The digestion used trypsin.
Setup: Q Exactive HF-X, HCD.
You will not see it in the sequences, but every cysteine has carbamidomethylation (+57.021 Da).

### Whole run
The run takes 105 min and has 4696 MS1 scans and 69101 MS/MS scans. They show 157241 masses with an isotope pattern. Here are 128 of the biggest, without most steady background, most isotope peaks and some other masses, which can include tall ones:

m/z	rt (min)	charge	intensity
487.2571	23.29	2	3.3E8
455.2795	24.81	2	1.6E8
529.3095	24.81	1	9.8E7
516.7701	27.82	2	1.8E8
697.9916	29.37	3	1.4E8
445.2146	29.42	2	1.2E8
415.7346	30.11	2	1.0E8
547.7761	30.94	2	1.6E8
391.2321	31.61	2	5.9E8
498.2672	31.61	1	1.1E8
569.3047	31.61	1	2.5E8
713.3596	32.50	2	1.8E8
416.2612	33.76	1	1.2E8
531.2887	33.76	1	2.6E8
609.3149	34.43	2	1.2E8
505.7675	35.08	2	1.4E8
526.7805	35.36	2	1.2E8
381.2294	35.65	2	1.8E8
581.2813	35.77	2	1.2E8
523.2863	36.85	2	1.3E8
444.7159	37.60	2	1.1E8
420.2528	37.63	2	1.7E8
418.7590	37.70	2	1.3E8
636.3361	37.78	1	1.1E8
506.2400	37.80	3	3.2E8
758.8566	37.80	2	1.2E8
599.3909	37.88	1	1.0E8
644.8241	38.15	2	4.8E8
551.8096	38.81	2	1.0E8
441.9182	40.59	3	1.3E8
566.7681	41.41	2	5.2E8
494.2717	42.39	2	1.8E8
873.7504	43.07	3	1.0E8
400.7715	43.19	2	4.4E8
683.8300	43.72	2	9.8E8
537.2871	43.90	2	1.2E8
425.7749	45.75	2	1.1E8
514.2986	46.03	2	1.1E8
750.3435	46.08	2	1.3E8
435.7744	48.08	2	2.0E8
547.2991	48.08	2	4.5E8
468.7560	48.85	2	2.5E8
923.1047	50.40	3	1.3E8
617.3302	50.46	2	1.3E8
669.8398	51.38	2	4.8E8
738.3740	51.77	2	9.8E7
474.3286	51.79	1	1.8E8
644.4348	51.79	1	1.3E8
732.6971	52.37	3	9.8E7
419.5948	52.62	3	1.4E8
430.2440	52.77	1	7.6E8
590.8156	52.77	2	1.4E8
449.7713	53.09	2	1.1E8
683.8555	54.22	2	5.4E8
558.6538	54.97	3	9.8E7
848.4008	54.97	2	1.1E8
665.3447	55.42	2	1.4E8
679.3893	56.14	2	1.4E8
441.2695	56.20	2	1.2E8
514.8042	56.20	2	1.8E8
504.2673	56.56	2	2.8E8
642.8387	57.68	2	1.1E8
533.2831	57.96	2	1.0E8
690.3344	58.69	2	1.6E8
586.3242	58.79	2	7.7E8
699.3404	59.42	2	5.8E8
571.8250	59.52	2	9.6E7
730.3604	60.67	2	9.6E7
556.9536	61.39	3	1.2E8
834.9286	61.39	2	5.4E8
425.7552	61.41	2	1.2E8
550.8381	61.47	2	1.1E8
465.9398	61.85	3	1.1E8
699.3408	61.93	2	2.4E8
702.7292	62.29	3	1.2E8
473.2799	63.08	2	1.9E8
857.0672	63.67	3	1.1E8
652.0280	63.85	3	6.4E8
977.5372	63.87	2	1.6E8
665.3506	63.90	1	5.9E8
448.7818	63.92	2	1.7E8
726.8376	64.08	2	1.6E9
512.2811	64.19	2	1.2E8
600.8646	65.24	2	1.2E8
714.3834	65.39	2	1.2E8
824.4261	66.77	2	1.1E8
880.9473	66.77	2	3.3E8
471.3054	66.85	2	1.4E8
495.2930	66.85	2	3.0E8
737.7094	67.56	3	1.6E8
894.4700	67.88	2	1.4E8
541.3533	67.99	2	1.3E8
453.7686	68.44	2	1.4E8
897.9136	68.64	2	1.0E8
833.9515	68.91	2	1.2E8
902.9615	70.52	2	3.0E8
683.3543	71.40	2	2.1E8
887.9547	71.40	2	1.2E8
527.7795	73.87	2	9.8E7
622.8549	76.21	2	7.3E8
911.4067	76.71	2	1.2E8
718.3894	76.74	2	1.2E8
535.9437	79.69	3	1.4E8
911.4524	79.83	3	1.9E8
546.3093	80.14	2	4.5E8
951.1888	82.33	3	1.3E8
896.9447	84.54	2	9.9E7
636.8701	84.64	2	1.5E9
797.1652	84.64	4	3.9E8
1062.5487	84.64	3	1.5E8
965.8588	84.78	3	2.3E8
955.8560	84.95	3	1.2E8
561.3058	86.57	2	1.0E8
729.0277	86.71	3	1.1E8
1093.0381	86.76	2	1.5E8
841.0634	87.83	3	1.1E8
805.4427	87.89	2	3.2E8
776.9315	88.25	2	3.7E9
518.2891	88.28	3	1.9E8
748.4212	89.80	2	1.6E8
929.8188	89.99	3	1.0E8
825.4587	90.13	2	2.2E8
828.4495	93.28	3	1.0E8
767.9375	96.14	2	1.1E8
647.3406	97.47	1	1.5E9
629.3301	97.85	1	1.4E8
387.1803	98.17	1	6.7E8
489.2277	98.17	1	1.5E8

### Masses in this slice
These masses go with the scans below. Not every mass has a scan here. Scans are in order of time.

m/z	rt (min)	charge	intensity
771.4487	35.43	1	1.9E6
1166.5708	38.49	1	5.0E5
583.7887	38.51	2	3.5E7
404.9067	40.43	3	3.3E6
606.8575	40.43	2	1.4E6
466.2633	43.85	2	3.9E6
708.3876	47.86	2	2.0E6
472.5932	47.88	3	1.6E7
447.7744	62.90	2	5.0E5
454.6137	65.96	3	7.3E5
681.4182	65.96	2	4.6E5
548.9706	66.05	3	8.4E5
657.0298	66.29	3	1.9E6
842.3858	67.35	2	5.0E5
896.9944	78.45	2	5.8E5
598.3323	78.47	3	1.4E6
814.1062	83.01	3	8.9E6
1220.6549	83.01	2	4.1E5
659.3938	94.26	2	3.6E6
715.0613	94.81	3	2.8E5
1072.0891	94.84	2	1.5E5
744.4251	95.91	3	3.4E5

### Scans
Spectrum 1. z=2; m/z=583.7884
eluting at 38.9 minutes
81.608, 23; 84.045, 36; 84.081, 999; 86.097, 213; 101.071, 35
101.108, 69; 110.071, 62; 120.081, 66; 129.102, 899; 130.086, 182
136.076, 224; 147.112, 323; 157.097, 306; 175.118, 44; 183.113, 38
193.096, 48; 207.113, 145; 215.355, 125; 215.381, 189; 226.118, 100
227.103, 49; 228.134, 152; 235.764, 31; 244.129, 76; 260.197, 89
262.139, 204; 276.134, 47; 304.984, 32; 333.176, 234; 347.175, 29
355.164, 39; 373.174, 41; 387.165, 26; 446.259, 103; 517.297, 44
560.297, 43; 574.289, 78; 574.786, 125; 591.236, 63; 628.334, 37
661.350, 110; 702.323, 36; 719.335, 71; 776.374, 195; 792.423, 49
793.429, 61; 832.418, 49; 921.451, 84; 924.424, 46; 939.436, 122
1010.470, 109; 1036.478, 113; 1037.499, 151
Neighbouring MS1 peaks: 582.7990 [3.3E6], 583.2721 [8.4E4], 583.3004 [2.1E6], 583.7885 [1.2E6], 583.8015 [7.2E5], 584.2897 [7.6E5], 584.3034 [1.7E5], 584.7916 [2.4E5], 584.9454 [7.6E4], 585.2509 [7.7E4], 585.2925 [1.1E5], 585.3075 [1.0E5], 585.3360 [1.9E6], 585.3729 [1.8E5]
Fragment annotation: y1+ +K 147.112; y2+ +I 260.197; y4+ +AD 446.259; y6+ +GG 560.297; y7+ +T 661.350; y8+ +D 776.374; y9+ +Y 939.436; y10+ +A 1010.470; b2+ +GV 157.097; b3+ +A 228.134; y1-NH3+ 130.086; a2+ 129.102; prec-H2O++ 574.786; imm(K-NH3) 84.081; imm(L/I) 86.097; imm(K) 101.108; imm(Y) 136.076
Candidate: GVAYDTGGADIK
Certainty: very high
Likely also present: KDEFQAIADK, charge 2, m/z 582.80; its peaks: b2+ 244.129; y2+ 262.139; y3+ 333.176; y5+ 517.297; b6+ 719.335; y7+ 792.423; b7+ 832.418

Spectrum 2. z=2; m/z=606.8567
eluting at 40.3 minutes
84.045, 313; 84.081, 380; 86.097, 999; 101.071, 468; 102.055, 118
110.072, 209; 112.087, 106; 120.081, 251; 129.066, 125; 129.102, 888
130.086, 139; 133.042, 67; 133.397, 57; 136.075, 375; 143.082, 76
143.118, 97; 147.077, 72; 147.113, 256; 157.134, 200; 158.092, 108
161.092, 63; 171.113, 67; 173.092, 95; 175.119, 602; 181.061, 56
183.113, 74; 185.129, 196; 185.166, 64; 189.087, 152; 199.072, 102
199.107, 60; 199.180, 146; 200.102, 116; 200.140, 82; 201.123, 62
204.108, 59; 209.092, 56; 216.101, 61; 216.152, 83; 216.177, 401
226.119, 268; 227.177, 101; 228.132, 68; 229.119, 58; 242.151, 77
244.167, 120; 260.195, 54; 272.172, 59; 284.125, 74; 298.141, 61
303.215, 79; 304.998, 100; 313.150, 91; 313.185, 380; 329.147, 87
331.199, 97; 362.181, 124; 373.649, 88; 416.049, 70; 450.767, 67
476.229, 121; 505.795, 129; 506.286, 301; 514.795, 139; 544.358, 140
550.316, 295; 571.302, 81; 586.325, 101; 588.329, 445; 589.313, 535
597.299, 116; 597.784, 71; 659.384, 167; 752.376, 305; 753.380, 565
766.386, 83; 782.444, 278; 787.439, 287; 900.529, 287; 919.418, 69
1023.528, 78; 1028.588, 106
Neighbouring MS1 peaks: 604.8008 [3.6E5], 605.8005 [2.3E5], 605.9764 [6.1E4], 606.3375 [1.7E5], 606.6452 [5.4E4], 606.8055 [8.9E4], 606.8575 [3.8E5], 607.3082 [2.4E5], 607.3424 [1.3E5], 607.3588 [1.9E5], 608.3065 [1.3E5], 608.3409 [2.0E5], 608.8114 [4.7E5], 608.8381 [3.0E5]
Fragment annotation: y1+ +R 175.119; y2+ +K 303.215; y4+ +QL 544.358; y5+ +D 659.384; y6+ +Q 787.439; y7+ +L 900.529; y7++ 450.767; y8+ +Q 1028.588; y8++ 514.795; y9++ +A 550.316; b2+ +LA 185.129; b3+ +Q 313.185; y1-NH3+ 158.092; y8-H2O++ 505.795; y8-NH3++ 506.286; a2+ 157.134; imm(Q-NH3) 84.045; imm(K-NH3) 84.081; imm(L/I) 86.097; imm(Q) 101.071; imm(R-NH3) 112.087
Candidate: LAQLQDQLKR
Certainty: very high

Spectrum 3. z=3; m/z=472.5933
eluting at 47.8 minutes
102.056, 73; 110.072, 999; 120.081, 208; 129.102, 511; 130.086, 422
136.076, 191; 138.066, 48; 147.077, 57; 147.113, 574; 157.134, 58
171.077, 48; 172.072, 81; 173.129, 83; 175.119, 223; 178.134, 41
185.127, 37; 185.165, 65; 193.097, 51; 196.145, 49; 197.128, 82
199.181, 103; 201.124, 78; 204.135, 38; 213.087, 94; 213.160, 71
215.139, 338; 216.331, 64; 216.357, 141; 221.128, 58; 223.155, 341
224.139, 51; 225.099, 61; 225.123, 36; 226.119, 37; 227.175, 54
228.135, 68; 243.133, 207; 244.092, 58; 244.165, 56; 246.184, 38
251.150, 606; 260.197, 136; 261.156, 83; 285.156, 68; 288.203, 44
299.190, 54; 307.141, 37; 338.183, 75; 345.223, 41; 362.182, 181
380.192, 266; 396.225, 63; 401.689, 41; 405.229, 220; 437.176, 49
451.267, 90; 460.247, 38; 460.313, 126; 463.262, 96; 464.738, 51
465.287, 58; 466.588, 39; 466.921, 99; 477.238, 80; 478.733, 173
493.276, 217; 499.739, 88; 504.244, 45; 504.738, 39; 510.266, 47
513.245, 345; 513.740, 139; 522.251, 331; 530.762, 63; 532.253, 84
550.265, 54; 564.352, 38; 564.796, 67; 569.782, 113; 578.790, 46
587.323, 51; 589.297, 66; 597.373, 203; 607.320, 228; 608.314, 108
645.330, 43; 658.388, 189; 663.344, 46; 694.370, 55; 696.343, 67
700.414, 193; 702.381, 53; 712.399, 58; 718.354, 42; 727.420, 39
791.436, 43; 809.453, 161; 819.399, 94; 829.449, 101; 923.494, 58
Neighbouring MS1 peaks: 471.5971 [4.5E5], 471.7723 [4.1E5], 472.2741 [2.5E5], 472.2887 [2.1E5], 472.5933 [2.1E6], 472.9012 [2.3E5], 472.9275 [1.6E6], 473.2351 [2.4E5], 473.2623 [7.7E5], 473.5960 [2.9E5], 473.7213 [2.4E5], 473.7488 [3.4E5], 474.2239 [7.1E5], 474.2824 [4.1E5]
Fragment annotation: y1+ +K 147.113; y2+ +I 260.197; y4+ +SI 460.313; y5+ +H 597.373; y5++ 299.190; y6+ +D 712.399; y7+ +P 809.453; y7++ 405.229; y8+ +N 923.494; b2+ +HL 251.150; b3+ +E 380.192; b4+ +I 493.276; b5+ +N 607.320; b7+ +PD 819.399; b8++ +H 478.733; b9++ +S 522.251; b10++ +I 578.790; y1-H2O+ 129.102; y1-NH3+ 130.086; y7-H2O+ 791.436; y7-H2O++ 396.225; b3-H2O+ 362.182; b7-NH3++ 401.689; b9-H2O++ 513.245; b9-NH3++ 513.740; b10-H2O++ 569.782; a2+ 223.155; prec-H2O+++ 466.588; prec-NH3+++ 466.921; int. SI-CO 173.129; int. II-CO 199.181; int. SI 201.124; int. PD 213.087; int. LE-CO 215.139; int. HS 225.099; int. LE-H2O 225.123; int. II 227.175; int. IN 228.135; int. LE 243.133; int. HSI 338.183; int. PDHS 437.176; int. HSII 451.267; int. PDHSI 550.265; int. PDHSII 663.344; imm(E) 102.056; imm(H) 110.072
Candidate: HLEINPDHSIIK
Certainty: very high

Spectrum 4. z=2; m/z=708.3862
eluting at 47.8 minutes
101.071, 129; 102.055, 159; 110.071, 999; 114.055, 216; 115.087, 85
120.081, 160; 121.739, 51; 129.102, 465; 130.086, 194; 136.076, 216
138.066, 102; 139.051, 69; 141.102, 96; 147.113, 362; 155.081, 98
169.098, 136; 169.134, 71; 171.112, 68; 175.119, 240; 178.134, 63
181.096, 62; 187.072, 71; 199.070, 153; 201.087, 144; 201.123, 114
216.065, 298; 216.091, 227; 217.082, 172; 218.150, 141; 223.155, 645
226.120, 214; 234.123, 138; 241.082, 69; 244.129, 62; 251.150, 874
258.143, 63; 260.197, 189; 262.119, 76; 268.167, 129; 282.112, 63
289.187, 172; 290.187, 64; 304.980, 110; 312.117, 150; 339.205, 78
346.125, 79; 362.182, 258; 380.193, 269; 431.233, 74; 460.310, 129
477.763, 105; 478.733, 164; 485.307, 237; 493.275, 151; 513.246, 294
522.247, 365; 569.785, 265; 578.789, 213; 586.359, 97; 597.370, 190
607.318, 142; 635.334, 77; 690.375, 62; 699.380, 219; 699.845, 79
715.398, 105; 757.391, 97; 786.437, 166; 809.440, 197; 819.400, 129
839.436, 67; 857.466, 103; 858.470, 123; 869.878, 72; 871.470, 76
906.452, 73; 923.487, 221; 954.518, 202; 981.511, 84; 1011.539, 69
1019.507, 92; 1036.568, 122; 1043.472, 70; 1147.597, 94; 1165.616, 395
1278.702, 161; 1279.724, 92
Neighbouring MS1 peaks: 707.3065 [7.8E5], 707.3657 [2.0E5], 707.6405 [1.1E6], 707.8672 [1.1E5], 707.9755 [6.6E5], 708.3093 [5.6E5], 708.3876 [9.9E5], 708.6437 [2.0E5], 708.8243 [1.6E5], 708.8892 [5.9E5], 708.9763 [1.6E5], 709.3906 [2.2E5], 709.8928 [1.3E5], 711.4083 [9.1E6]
The same neutral mass as scan 3, at another charge and at about the same time. The peaks in common include scan 3's b9++, b10++, y1+, y2+, y4+, y5+, y7+ and y8+.
Fragment annotation: y1+ +K 147.113; y2+ +I 260.197; y4+ +SI 460.310; y5+ +H 597.370; y7+ +PD 809.440; y8+ +N 923.487; y9+ +I 1036.568; y10+ +E 1165.616; y11+ +L 1278.702; b2+ +HL 251.150; b3+ +E 380.193; b4+ +I 493.275; b5+ +N 607.318; b7+ +PD 819.400; b8++ +H 478.733; b9+ +S 1043.472; b9++ 522.247; b10++ +I 578.789; b11++ +I 635.334; y1-H2O+ 129.102; y1-NH3+ 130.086; y8-NH3+ 906.452; y10-H2O+ 1147.597; b3-H2O+ 362.182; b9-H2O++ 513.246; b10-H2O++ 569.785; a2+ 223.155; prec-H2O++ 699.380; int. SI 201.123; imm(E) 102.055; imm(H) 110.071
Candidate: HLEINPDHSIIK
Certainty: very high

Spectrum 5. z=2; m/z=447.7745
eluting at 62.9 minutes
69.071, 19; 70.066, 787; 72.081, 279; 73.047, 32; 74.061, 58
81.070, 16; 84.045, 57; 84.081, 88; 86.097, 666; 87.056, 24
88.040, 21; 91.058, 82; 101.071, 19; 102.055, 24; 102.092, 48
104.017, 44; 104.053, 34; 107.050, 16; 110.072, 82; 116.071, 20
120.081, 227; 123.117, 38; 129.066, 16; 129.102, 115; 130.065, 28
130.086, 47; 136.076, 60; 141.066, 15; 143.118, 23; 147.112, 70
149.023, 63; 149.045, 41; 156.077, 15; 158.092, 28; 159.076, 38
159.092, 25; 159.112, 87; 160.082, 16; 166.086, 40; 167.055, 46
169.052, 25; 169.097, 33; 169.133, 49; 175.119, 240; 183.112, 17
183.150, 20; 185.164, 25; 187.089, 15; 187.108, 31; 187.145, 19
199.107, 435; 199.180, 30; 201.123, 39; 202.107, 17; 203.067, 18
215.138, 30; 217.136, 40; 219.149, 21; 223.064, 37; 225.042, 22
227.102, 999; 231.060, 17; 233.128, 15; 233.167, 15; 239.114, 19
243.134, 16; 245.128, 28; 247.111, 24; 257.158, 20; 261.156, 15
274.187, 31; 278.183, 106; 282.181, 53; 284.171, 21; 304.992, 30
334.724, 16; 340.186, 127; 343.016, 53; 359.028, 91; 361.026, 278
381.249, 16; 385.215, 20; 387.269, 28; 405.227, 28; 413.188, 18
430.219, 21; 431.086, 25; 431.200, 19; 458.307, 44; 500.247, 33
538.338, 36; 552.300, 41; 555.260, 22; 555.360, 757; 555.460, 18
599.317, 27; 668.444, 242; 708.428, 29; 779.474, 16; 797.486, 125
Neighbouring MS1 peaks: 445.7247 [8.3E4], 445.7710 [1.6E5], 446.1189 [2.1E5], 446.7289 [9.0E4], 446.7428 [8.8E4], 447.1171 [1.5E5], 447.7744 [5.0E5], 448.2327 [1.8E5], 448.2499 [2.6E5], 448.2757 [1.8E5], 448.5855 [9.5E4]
Fragment annotation: y1+ +R 175.119; y2+ +V 274.187; y3+ +L 387.269; y4+ +A 458.307; y5+ +P 555.360; y5++ 278.183; y6+ +L 668.444; y6++ 334.724; y7+ +E 797.486; b2+ +PE 227.102; b3+ +L 340.186; y1-NH3+ 158.092; y2-NH3+ 257.158; y5-NH3+ 538.338; y7-H2O+ 779.474; a2+ 199.107; int. PA 169.097; int. EL-CO 215.138; int. EL 243.134; int. LPA 282.181; int. PALV 381.249; imm(P) 70.066; imm(V) 72.081; imm(E-H2O) 84.045; imm(L/I) 86.097; imm(E) 102.055
Candidate: PELPALVR
Certainty: very high

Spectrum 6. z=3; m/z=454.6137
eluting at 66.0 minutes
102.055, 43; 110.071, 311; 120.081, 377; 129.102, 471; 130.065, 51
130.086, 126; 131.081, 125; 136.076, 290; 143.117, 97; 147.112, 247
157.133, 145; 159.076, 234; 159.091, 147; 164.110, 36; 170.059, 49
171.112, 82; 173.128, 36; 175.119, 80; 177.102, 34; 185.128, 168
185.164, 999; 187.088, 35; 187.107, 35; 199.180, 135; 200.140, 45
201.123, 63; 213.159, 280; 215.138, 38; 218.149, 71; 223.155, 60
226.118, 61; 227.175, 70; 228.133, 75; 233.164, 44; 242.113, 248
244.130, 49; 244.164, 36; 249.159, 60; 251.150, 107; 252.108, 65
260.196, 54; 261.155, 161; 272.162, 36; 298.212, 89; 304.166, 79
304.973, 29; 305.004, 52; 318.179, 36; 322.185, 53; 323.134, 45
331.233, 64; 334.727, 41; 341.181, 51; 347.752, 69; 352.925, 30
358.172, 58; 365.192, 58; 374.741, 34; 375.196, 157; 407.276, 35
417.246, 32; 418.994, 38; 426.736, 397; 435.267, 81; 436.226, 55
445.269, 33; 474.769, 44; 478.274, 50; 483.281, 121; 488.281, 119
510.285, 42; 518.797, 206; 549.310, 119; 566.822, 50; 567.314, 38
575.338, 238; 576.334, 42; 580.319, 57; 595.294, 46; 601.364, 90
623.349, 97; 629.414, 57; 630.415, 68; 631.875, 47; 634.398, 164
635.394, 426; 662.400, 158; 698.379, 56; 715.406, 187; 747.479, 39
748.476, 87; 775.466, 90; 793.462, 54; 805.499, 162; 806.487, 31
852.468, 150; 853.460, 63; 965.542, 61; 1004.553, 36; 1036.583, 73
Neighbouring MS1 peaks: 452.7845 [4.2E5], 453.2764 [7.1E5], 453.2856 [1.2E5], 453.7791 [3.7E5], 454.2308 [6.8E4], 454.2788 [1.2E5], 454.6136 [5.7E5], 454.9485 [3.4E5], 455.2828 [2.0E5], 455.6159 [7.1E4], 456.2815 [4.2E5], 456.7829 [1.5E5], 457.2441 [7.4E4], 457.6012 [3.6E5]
Fragment annotation: y1+ +K 147.112; y2+ +N 261.155; y2++ 131.081; y3+ +N 375.196; y4+ +I 488.281; y5+ +L 601.364; y6+ +N 715.406; y7+ +H 852.468; y7++ 426.736; y8+ +L 965.542; y8++ 483.281; y9+ +A 1036.583; y9++ 518.797; y10++ +I 575.338; y11++ +I 631.875; b2+ +VI 213.159; y1-H2O+ 129.102; y1-NH3+ 130.086; y2-NH3+ 244.130; y3-NH3+ 358.172; y6-NH3+ 698.379; y8-NH3++ 474.769; y9-NH3++ 510.285; y10-NH3++ 566.822; b6-H2O+ 629.414; a2+ 185.164; int. IA-CO 157.133; int. IA 185.128; int. II-CO 199.180; int. NL-CO 200.140; int. LH-CO 223.155; int. II 227.175; int. NL 228.133; int. LH 251.150; int. HN 252.108; int. IIA 298.212; int. ALH 322.185; int. LHN 365.192; int. IALH 435.267; int. ALHN 436.226; int. LHNL 478.274; imm(H) 110.071
Candidate: VIIALHNLINNK
Certainty: very high

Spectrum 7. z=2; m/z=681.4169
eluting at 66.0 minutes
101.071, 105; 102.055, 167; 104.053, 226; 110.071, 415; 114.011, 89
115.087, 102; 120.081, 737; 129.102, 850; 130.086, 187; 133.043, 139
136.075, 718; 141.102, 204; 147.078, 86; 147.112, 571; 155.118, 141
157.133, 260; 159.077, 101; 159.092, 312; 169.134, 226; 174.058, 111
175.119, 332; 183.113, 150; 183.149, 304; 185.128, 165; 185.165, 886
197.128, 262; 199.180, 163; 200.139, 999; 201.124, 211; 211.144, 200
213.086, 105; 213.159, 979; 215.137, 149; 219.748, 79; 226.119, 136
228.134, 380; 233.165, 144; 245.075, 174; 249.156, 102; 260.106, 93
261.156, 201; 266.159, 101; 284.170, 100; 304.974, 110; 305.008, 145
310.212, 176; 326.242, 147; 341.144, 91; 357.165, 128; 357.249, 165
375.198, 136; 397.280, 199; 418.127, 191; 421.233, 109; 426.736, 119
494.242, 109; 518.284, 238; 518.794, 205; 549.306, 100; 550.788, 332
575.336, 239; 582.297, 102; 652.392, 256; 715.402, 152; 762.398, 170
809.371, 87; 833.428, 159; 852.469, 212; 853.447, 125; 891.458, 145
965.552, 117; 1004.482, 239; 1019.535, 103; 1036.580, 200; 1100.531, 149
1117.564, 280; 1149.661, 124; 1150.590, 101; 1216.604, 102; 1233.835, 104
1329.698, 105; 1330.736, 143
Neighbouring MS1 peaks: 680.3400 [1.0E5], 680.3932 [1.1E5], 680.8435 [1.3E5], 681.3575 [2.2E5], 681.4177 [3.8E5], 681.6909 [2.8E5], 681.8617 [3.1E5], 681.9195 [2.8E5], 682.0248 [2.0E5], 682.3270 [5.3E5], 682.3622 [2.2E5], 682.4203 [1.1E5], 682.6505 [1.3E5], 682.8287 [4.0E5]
Same neutral mass as scan 6, in a different charge state and at about the same time. Recurring here: that scan's y3+, y6+, y7+, y7++, y8+, y9+, y9++ and y10++.
Fragment annotation: y1+ +K 147.112; y2+ +N 261.156; y3+ +N 375.198; y6+ +NLI 715.402; y7+ +H 852.469; y7++ 426.736; y8+ +L 965.552; y9+ +A 1036.580; y9++ 518.794; y10+ +I 1149.661; y10++ 575.336; b2+ +VI 213.159; b3+ +I 326.242; b4+ +A 397.280; y1-H2O+ 129.102; y1-NH3+ 130.086; a2+ 185.165; imm(H) 110.071
Candidate: VIIALHNLINNK
Certainty: very high

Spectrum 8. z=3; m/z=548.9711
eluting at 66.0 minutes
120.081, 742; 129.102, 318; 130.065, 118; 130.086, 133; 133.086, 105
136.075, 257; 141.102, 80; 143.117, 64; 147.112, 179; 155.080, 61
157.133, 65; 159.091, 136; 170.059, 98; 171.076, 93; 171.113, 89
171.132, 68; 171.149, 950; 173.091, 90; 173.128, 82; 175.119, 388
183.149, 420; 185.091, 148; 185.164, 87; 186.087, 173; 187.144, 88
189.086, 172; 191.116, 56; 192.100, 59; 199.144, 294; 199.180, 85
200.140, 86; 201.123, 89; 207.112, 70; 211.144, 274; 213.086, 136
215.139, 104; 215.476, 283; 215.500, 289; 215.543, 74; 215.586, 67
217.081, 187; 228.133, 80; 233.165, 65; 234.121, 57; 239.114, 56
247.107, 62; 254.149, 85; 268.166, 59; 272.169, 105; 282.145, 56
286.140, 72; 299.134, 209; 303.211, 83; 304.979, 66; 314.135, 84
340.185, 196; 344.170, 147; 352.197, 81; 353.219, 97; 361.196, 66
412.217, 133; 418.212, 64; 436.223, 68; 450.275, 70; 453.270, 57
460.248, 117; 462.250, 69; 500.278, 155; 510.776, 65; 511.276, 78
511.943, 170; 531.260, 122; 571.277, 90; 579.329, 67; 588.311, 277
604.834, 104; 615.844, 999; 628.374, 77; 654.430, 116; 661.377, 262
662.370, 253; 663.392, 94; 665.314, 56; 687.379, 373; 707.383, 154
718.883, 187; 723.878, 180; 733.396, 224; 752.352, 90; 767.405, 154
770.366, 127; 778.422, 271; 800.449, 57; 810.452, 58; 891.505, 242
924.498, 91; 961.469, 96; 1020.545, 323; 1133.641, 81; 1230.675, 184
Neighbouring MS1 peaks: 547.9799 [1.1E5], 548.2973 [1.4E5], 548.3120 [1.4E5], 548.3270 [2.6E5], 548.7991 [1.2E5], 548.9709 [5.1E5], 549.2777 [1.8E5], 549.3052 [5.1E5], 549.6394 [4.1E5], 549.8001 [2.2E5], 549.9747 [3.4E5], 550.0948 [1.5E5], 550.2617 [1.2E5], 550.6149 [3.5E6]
Fragment annotation: y1+ +K 147.112; y2+ +R 303.211; y3+ +F 450.275; y4+ +E 579.329; y5+ +Q 707.383; y6+ +A 778.422; y7+ +L 891.505; y8+ +E 1020.545; y8++ 510.776; y9+ +I 1133.641; y10+ +P 1230.675; y10++ 615.844; y12++ +SE 723.878; b2+ +VV 199.144; y1-H2O+ 129.102; y1-NH3+ 130.086; b3-H2O+ 268.166; a2+ 171.149; int. SEP 314.135; int. EPI 340.185; int. PIEL 453.270; imm(F) 120.081; y8++ M+1 511.276
Candidate: VVSEPIELAQEFRK
Certainty: very high

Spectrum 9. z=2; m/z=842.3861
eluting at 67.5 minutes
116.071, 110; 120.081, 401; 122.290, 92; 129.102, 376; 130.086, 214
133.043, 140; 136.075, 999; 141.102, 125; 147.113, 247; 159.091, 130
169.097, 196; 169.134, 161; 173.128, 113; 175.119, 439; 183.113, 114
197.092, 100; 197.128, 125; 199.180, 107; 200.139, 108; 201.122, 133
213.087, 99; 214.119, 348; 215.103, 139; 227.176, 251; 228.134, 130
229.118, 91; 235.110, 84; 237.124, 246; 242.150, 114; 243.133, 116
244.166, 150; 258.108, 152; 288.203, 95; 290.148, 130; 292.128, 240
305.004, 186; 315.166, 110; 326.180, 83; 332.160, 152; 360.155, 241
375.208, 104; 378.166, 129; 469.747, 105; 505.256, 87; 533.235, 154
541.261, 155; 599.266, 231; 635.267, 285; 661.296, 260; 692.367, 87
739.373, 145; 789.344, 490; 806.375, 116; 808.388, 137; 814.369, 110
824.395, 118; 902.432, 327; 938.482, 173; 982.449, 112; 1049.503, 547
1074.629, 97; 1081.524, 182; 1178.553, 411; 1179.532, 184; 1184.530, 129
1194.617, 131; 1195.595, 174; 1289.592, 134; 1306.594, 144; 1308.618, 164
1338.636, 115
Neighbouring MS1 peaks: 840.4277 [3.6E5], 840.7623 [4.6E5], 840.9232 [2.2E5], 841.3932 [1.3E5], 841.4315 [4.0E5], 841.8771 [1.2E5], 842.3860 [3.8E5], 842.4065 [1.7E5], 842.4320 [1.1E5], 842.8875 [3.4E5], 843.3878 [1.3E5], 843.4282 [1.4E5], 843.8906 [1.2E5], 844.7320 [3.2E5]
Fragment annotation: y1+ +R 175.119; y2+ +D 290.148; y4+ +NE 533.235; y5+ +Q 661.296; y6+ +Q 789.344; y7+ +I 902.432; y8+ +F 1049.503; y9+ +E 1178.553; y10+ +Q 1306.594; b2+ +[Acetyl]-AT 215.103; b3+ +Y 378.166; b5+ +QE 635.267; y10-NH3+ 1289.592; b2-H2O+ 197.092; b3-H2O+ 360.155; int. IQ 242.150; int. QE 258.108; int. YQ 292.128; imm(F) 120.081; imm(Y) 136.075
Candidate: [Acetyl]-ATYQEFIQQNEDR
Certainty: very high

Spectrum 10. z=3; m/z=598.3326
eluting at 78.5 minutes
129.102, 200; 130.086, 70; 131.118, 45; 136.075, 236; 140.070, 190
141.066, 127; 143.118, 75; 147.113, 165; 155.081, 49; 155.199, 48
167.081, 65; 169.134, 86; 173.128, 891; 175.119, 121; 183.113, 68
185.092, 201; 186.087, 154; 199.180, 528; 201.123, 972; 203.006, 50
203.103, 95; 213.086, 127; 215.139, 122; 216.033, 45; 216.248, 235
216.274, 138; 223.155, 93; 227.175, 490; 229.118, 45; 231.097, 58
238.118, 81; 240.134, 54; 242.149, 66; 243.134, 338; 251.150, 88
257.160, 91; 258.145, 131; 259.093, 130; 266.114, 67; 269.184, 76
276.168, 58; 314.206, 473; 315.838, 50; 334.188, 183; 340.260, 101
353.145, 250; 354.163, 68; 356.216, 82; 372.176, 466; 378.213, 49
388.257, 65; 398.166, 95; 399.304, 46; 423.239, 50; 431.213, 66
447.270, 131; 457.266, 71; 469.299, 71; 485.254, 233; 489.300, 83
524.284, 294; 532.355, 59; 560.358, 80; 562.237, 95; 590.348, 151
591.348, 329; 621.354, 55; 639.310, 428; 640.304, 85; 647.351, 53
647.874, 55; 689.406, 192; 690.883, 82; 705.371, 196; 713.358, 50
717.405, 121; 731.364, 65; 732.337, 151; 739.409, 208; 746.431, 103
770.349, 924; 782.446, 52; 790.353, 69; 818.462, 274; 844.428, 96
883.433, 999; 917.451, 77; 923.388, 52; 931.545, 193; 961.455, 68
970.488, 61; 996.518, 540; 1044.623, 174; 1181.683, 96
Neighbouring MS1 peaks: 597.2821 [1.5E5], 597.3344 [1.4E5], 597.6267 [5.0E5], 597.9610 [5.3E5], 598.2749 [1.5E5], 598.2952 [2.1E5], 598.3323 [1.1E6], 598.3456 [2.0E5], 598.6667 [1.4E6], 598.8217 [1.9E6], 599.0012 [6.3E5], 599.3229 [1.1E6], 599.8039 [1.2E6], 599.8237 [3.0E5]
Fragment annotation: y1+ +K 147.113; y3+ +LQ 388.257; y4+ +T 489.300; y5+ +T 590.348; y6+ +D 705.371; y7+ +L 818.462; y8+ +I 931.545; y9+ +L 1044.623; y10+ +H 1181.683; y10++ 591.348; y12++ +PV 689.406; y13++ +N 746.431; b2+ +ET 231.097; y1-H2O+ 129.102; y1-NH3+ 130.086; y2-H2O+ 257.160; y2-NH3+ 258.145; y8-H2O++ 457.266; b2-H2O+ 213.086; b4-H2O+ 398.166; b7-NH3+ 732.337; b8-H2O+ 844.428; a2+ 203.103
Candidate: ETANPVHLILDTTLQK
Certainty: very high

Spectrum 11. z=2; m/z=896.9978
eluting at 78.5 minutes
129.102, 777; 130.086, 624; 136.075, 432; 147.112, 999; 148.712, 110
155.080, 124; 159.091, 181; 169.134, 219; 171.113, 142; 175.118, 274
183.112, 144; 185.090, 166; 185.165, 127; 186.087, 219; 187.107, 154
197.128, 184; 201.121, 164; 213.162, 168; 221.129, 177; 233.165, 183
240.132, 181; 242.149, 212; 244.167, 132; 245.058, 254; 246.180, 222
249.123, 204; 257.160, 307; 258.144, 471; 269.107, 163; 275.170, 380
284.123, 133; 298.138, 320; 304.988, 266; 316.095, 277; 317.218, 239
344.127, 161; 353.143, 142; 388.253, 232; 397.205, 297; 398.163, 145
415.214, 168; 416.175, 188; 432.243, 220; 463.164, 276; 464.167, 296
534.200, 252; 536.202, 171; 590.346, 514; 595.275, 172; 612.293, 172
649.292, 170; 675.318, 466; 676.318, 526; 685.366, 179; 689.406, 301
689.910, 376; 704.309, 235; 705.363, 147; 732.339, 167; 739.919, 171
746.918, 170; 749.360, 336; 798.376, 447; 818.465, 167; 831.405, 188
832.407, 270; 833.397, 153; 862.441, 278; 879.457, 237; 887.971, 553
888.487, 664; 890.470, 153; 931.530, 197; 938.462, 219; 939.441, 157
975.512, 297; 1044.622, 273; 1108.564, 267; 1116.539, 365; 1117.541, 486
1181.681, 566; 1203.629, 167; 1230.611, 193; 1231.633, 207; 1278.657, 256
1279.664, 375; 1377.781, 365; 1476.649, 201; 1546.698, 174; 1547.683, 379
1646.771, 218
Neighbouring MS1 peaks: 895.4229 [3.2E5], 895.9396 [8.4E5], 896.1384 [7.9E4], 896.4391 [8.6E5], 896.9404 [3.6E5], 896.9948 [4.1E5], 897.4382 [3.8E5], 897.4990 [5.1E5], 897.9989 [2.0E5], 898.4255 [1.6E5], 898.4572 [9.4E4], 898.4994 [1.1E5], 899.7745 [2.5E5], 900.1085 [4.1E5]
Same neutral mass as scan 10, in a different charge state and at about the same time. Shared peaks include scan 10's y3+, y5+, y6+, y7+, y8+, y9+, y10+ and y12++.
Fragment annotation: y1+ +K 147.112; y2+ +Q 275.170; y3+ +L 388.253; y5+ +TT 590.346; y6+ +D 705.363; y7+ +L 818.465; y8+ +I 931.530; y9+ +L 1044.622; y10+ +H 1181.681; y12+ +PV 1377.781; y12++ 689.406; b4+ 416.175; b6+ +PV 612.293; b7+ +H 749.360; b8+ +L 862.441; b9+ +I 975.512; b11+ +LD 1203.629; y1-H2O+ 129.102; y1-NH3+ 130.086; y2-H2O+ 257.160; y2-NH3+ 258.144; b3-H2O+ 284.123; b4-H2O+ 398.163; b6-NH3+ 595.275; b7-NH3+ 732.339; prec-H2O++ 887.971; prec-NH3++ 888.487; y12++ M+1 689.910
Candidate: ETANPVHLILDTTLQK
Certainty: very high

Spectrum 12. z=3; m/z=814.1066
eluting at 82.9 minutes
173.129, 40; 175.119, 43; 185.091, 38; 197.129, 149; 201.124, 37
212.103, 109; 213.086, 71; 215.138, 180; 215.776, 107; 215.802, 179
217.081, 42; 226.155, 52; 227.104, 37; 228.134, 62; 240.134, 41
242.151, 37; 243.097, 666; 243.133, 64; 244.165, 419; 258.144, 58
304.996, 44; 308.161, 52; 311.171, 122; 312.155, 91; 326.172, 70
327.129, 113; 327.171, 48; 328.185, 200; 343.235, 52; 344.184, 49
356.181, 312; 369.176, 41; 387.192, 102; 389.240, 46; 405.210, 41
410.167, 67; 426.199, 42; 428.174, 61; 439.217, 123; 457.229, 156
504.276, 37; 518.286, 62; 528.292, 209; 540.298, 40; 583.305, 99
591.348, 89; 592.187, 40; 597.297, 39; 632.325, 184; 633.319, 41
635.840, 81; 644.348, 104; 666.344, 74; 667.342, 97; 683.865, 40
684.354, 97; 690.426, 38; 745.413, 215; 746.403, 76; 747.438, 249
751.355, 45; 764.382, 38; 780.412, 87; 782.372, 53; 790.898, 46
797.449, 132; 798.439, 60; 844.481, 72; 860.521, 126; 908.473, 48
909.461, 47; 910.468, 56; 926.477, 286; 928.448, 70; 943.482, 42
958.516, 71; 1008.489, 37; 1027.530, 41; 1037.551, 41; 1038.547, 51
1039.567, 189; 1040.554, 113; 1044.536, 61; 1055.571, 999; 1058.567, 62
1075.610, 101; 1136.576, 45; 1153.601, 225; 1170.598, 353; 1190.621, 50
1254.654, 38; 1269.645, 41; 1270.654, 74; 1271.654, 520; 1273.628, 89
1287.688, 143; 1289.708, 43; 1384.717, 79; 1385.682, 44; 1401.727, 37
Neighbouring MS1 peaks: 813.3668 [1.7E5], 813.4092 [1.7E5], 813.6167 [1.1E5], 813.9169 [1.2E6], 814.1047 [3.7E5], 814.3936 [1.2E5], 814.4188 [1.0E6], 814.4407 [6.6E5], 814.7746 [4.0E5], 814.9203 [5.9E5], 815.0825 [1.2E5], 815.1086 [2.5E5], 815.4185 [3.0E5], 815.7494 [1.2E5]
Fragment annotation: y2+ +PK 244.165; y3+ +V 343.235; y5+ +TF 591.348; y6+ +V 690.426; y7+ +G 747.438; y8+ +L 860.521; y10+ +NT 1075.610; y11+ +D 1190.621; y12+ +P 1287.688; y12++ 644.348; y13+ +N 1401.727; b2+ +KE 258.144; b3+ +E 387.192; b5+ +PV 583.305; b6+ +T 684.354; b7+ +L 797.449; b8+ +E 926.477; b9+ +L 1039.567; b10+ +N 1153.601; b14++ 790.898; y2-H2O+ 226.155; y12-NH3+ 1270.654; y12-NH3++ 635.840; y13-NH3+ 1384.717; b2-H2O+ 240.134; b3-H2O+ 369.176; b3-H2O++ 185.091; b6-H2O+ 666.344; b7-NH3+ 780.412; b8-H2O+ 908.473; b8-NH3+ 909.461; b10-NH3+ 1136.576; b14-NH3++ 782.372; int. EPV-H2O 308.161; int. EPV 326.172; int. NPD 327.129; int. GVTF 405.210; int. PDNT 428.174; int. PVTLE 540.298
Candidate: KEEPVTLELNPDNTLGVTFVPK
Certainty: very high

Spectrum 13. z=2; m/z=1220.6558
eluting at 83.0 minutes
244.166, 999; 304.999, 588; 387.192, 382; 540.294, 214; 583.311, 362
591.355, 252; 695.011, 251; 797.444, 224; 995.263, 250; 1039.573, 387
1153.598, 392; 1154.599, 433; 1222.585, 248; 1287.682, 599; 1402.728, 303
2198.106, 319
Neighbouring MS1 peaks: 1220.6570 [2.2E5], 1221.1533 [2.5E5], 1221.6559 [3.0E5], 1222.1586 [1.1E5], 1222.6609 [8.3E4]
Same neutral mass as scan 12, at another charge and at about the same time. The peaks in common include that scan's b3+, b5+, b7+, b9+, b10+, y2+, y5+ and y12+.
Fragment annotation: y2+ +PK 244.166; y5+ +TFV 591.355; y12+ 1287.682; b3+ +KEE 387.192; b5+ +PV 583.311; b7+ +TL 797.444; b9+ +EL 1039.573; b10+ +N 1153.598; b10+ M+1 1154.599
Candidate: KEEPVTLELNPDNTLGVTFVPK
Certainty: high

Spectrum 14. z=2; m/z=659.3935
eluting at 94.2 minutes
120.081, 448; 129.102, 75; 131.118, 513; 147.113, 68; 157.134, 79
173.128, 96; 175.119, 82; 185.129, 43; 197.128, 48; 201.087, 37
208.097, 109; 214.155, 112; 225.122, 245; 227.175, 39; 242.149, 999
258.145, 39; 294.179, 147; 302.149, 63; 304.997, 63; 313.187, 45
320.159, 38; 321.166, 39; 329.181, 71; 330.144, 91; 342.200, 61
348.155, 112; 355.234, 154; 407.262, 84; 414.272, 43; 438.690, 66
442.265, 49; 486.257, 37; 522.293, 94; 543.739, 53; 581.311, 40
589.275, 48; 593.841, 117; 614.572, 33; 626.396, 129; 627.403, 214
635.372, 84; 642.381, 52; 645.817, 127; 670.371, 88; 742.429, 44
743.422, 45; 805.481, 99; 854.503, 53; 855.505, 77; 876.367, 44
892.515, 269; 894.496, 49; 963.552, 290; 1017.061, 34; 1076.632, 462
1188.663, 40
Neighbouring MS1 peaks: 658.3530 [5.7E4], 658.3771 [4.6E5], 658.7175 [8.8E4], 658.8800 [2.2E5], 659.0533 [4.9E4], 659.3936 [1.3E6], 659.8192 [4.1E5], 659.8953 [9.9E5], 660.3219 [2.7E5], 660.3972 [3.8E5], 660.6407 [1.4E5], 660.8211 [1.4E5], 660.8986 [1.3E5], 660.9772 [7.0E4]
Fragment annotation: y1+ +K 147.113; y2+ +F 294.179; y3+ +I 407.262; y4+ +D 522.293; y5+ +L 635.372; y7+ +GI 805.481; y8+ +S 892.515; y9+ +A 963.552; y10+ +L 1076.632; b2+ +LQ 242.149; b3+ +L 355.234; y1-H2O+ 129.102; y11-H2O++ 593.841; b2-NH3+ 225.122; b9-NH3+ 894.496; a2+ 214.155; int. LA-CO 157.134; int. LA 185.129; int. IL 227.175; int. SGI 258.145; int. QLA 313.187; int. LASG 329.181; int. ILD 342.200; imm(F) 120.081
Candidate: LQLASGILDIFK
Certainty: very high

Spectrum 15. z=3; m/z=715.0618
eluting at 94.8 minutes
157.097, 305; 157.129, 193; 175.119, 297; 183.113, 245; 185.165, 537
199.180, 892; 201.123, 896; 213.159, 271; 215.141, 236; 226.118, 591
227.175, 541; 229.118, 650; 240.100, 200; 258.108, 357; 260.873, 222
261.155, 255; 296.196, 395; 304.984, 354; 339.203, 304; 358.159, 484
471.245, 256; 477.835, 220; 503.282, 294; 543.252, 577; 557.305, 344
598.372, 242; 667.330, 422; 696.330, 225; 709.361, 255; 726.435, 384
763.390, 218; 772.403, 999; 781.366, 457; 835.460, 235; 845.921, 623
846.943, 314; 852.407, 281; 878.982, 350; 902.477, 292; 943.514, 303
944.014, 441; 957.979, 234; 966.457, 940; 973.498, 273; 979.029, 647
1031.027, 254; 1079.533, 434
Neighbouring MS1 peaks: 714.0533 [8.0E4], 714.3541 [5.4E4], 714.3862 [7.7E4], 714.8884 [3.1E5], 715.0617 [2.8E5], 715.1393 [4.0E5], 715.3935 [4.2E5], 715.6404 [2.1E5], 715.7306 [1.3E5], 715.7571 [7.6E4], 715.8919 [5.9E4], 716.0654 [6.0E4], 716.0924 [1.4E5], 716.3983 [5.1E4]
Fragment annotation: y4+ 503.282; y6+ +YD 781.366; y7+ +A 852.407; y8+ +N 966.457; y9+ +L 1079.533; y12++ +PQI 709.361; b2+ +VT 201.123; b7+ 726.435; b2-H2O+ 183.113; b3-H2O+ 296.196; int. LPQ 339.203
Candidate: VTLVEALPQILNAYDENIK
Certainty: high

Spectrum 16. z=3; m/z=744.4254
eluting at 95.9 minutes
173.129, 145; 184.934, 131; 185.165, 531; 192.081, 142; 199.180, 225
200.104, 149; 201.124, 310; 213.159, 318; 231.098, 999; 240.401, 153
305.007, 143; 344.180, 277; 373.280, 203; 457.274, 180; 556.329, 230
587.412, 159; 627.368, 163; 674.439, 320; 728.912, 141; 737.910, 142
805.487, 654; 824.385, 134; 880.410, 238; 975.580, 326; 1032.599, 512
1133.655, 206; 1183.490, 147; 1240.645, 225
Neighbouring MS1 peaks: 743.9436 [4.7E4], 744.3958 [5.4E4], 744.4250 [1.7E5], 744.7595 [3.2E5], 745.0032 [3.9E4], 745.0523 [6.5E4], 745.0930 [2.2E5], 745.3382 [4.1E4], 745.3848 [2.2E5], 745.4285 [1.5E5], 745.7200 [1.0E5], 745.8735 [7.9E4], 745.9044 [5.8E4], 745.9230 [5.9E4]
Fragment annotation: y3+ +LLK 373.280; y5+ +TI 587.412; y6+ +S 674.439; y7+ +M 805.487; y9+ +GI 975.580; y10+ +G 1032.599; y11+ +T 1133.655; b2+ +VL 213.159; b5+ +TEL 556.329; a2+ 185.165; int. AQ 200.104; int. TE 231.098; int. LTE 344.180
Candidate: VLTELLAQETTGGIMSTILLK
Certainty: high

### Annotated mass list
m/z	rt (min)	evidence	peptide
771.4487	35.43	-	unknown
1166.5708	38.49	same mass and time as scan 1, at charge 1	GVAYDTGGADIK
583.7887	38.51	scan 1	GVAYDTGGADIK
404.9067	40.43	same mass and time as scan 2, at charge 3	LAQLQDQLKR
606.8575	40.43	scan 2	LAQLQDQLKR
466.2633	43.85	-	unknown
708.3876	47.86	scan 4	HLEINPDHSIIK
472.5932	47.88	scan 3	HLEINPDHSIIK
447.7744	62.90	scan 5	PELPALVR
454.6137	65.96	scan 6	VIIALHNLINNK
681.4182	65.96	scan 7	VIIALHNLINNK
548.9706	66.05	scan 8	VVSEPIELAQEFRK
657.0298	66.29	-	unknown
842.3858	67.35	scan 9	[Acetyl]-ATYQEFIQQNEDR
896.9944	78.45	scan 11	ETANPVHLILDTTLQK
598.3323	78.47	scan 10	ETANPVHLILDTTLQK
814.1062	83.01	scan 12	KEEPVTLELNPDNTLGVTFVPK
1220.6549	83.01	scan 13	KEEPVTLELNPDNTLGVTFVPK
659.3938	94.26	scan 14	LQLASGILDIFK
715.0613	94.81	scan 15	VTLVEALPQILNAYDENIK
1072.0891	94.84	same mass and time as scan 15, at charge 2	VTLVEALPQILNAYDENIK
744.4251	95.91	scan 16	VLTELLAQETTGGIMSTILLK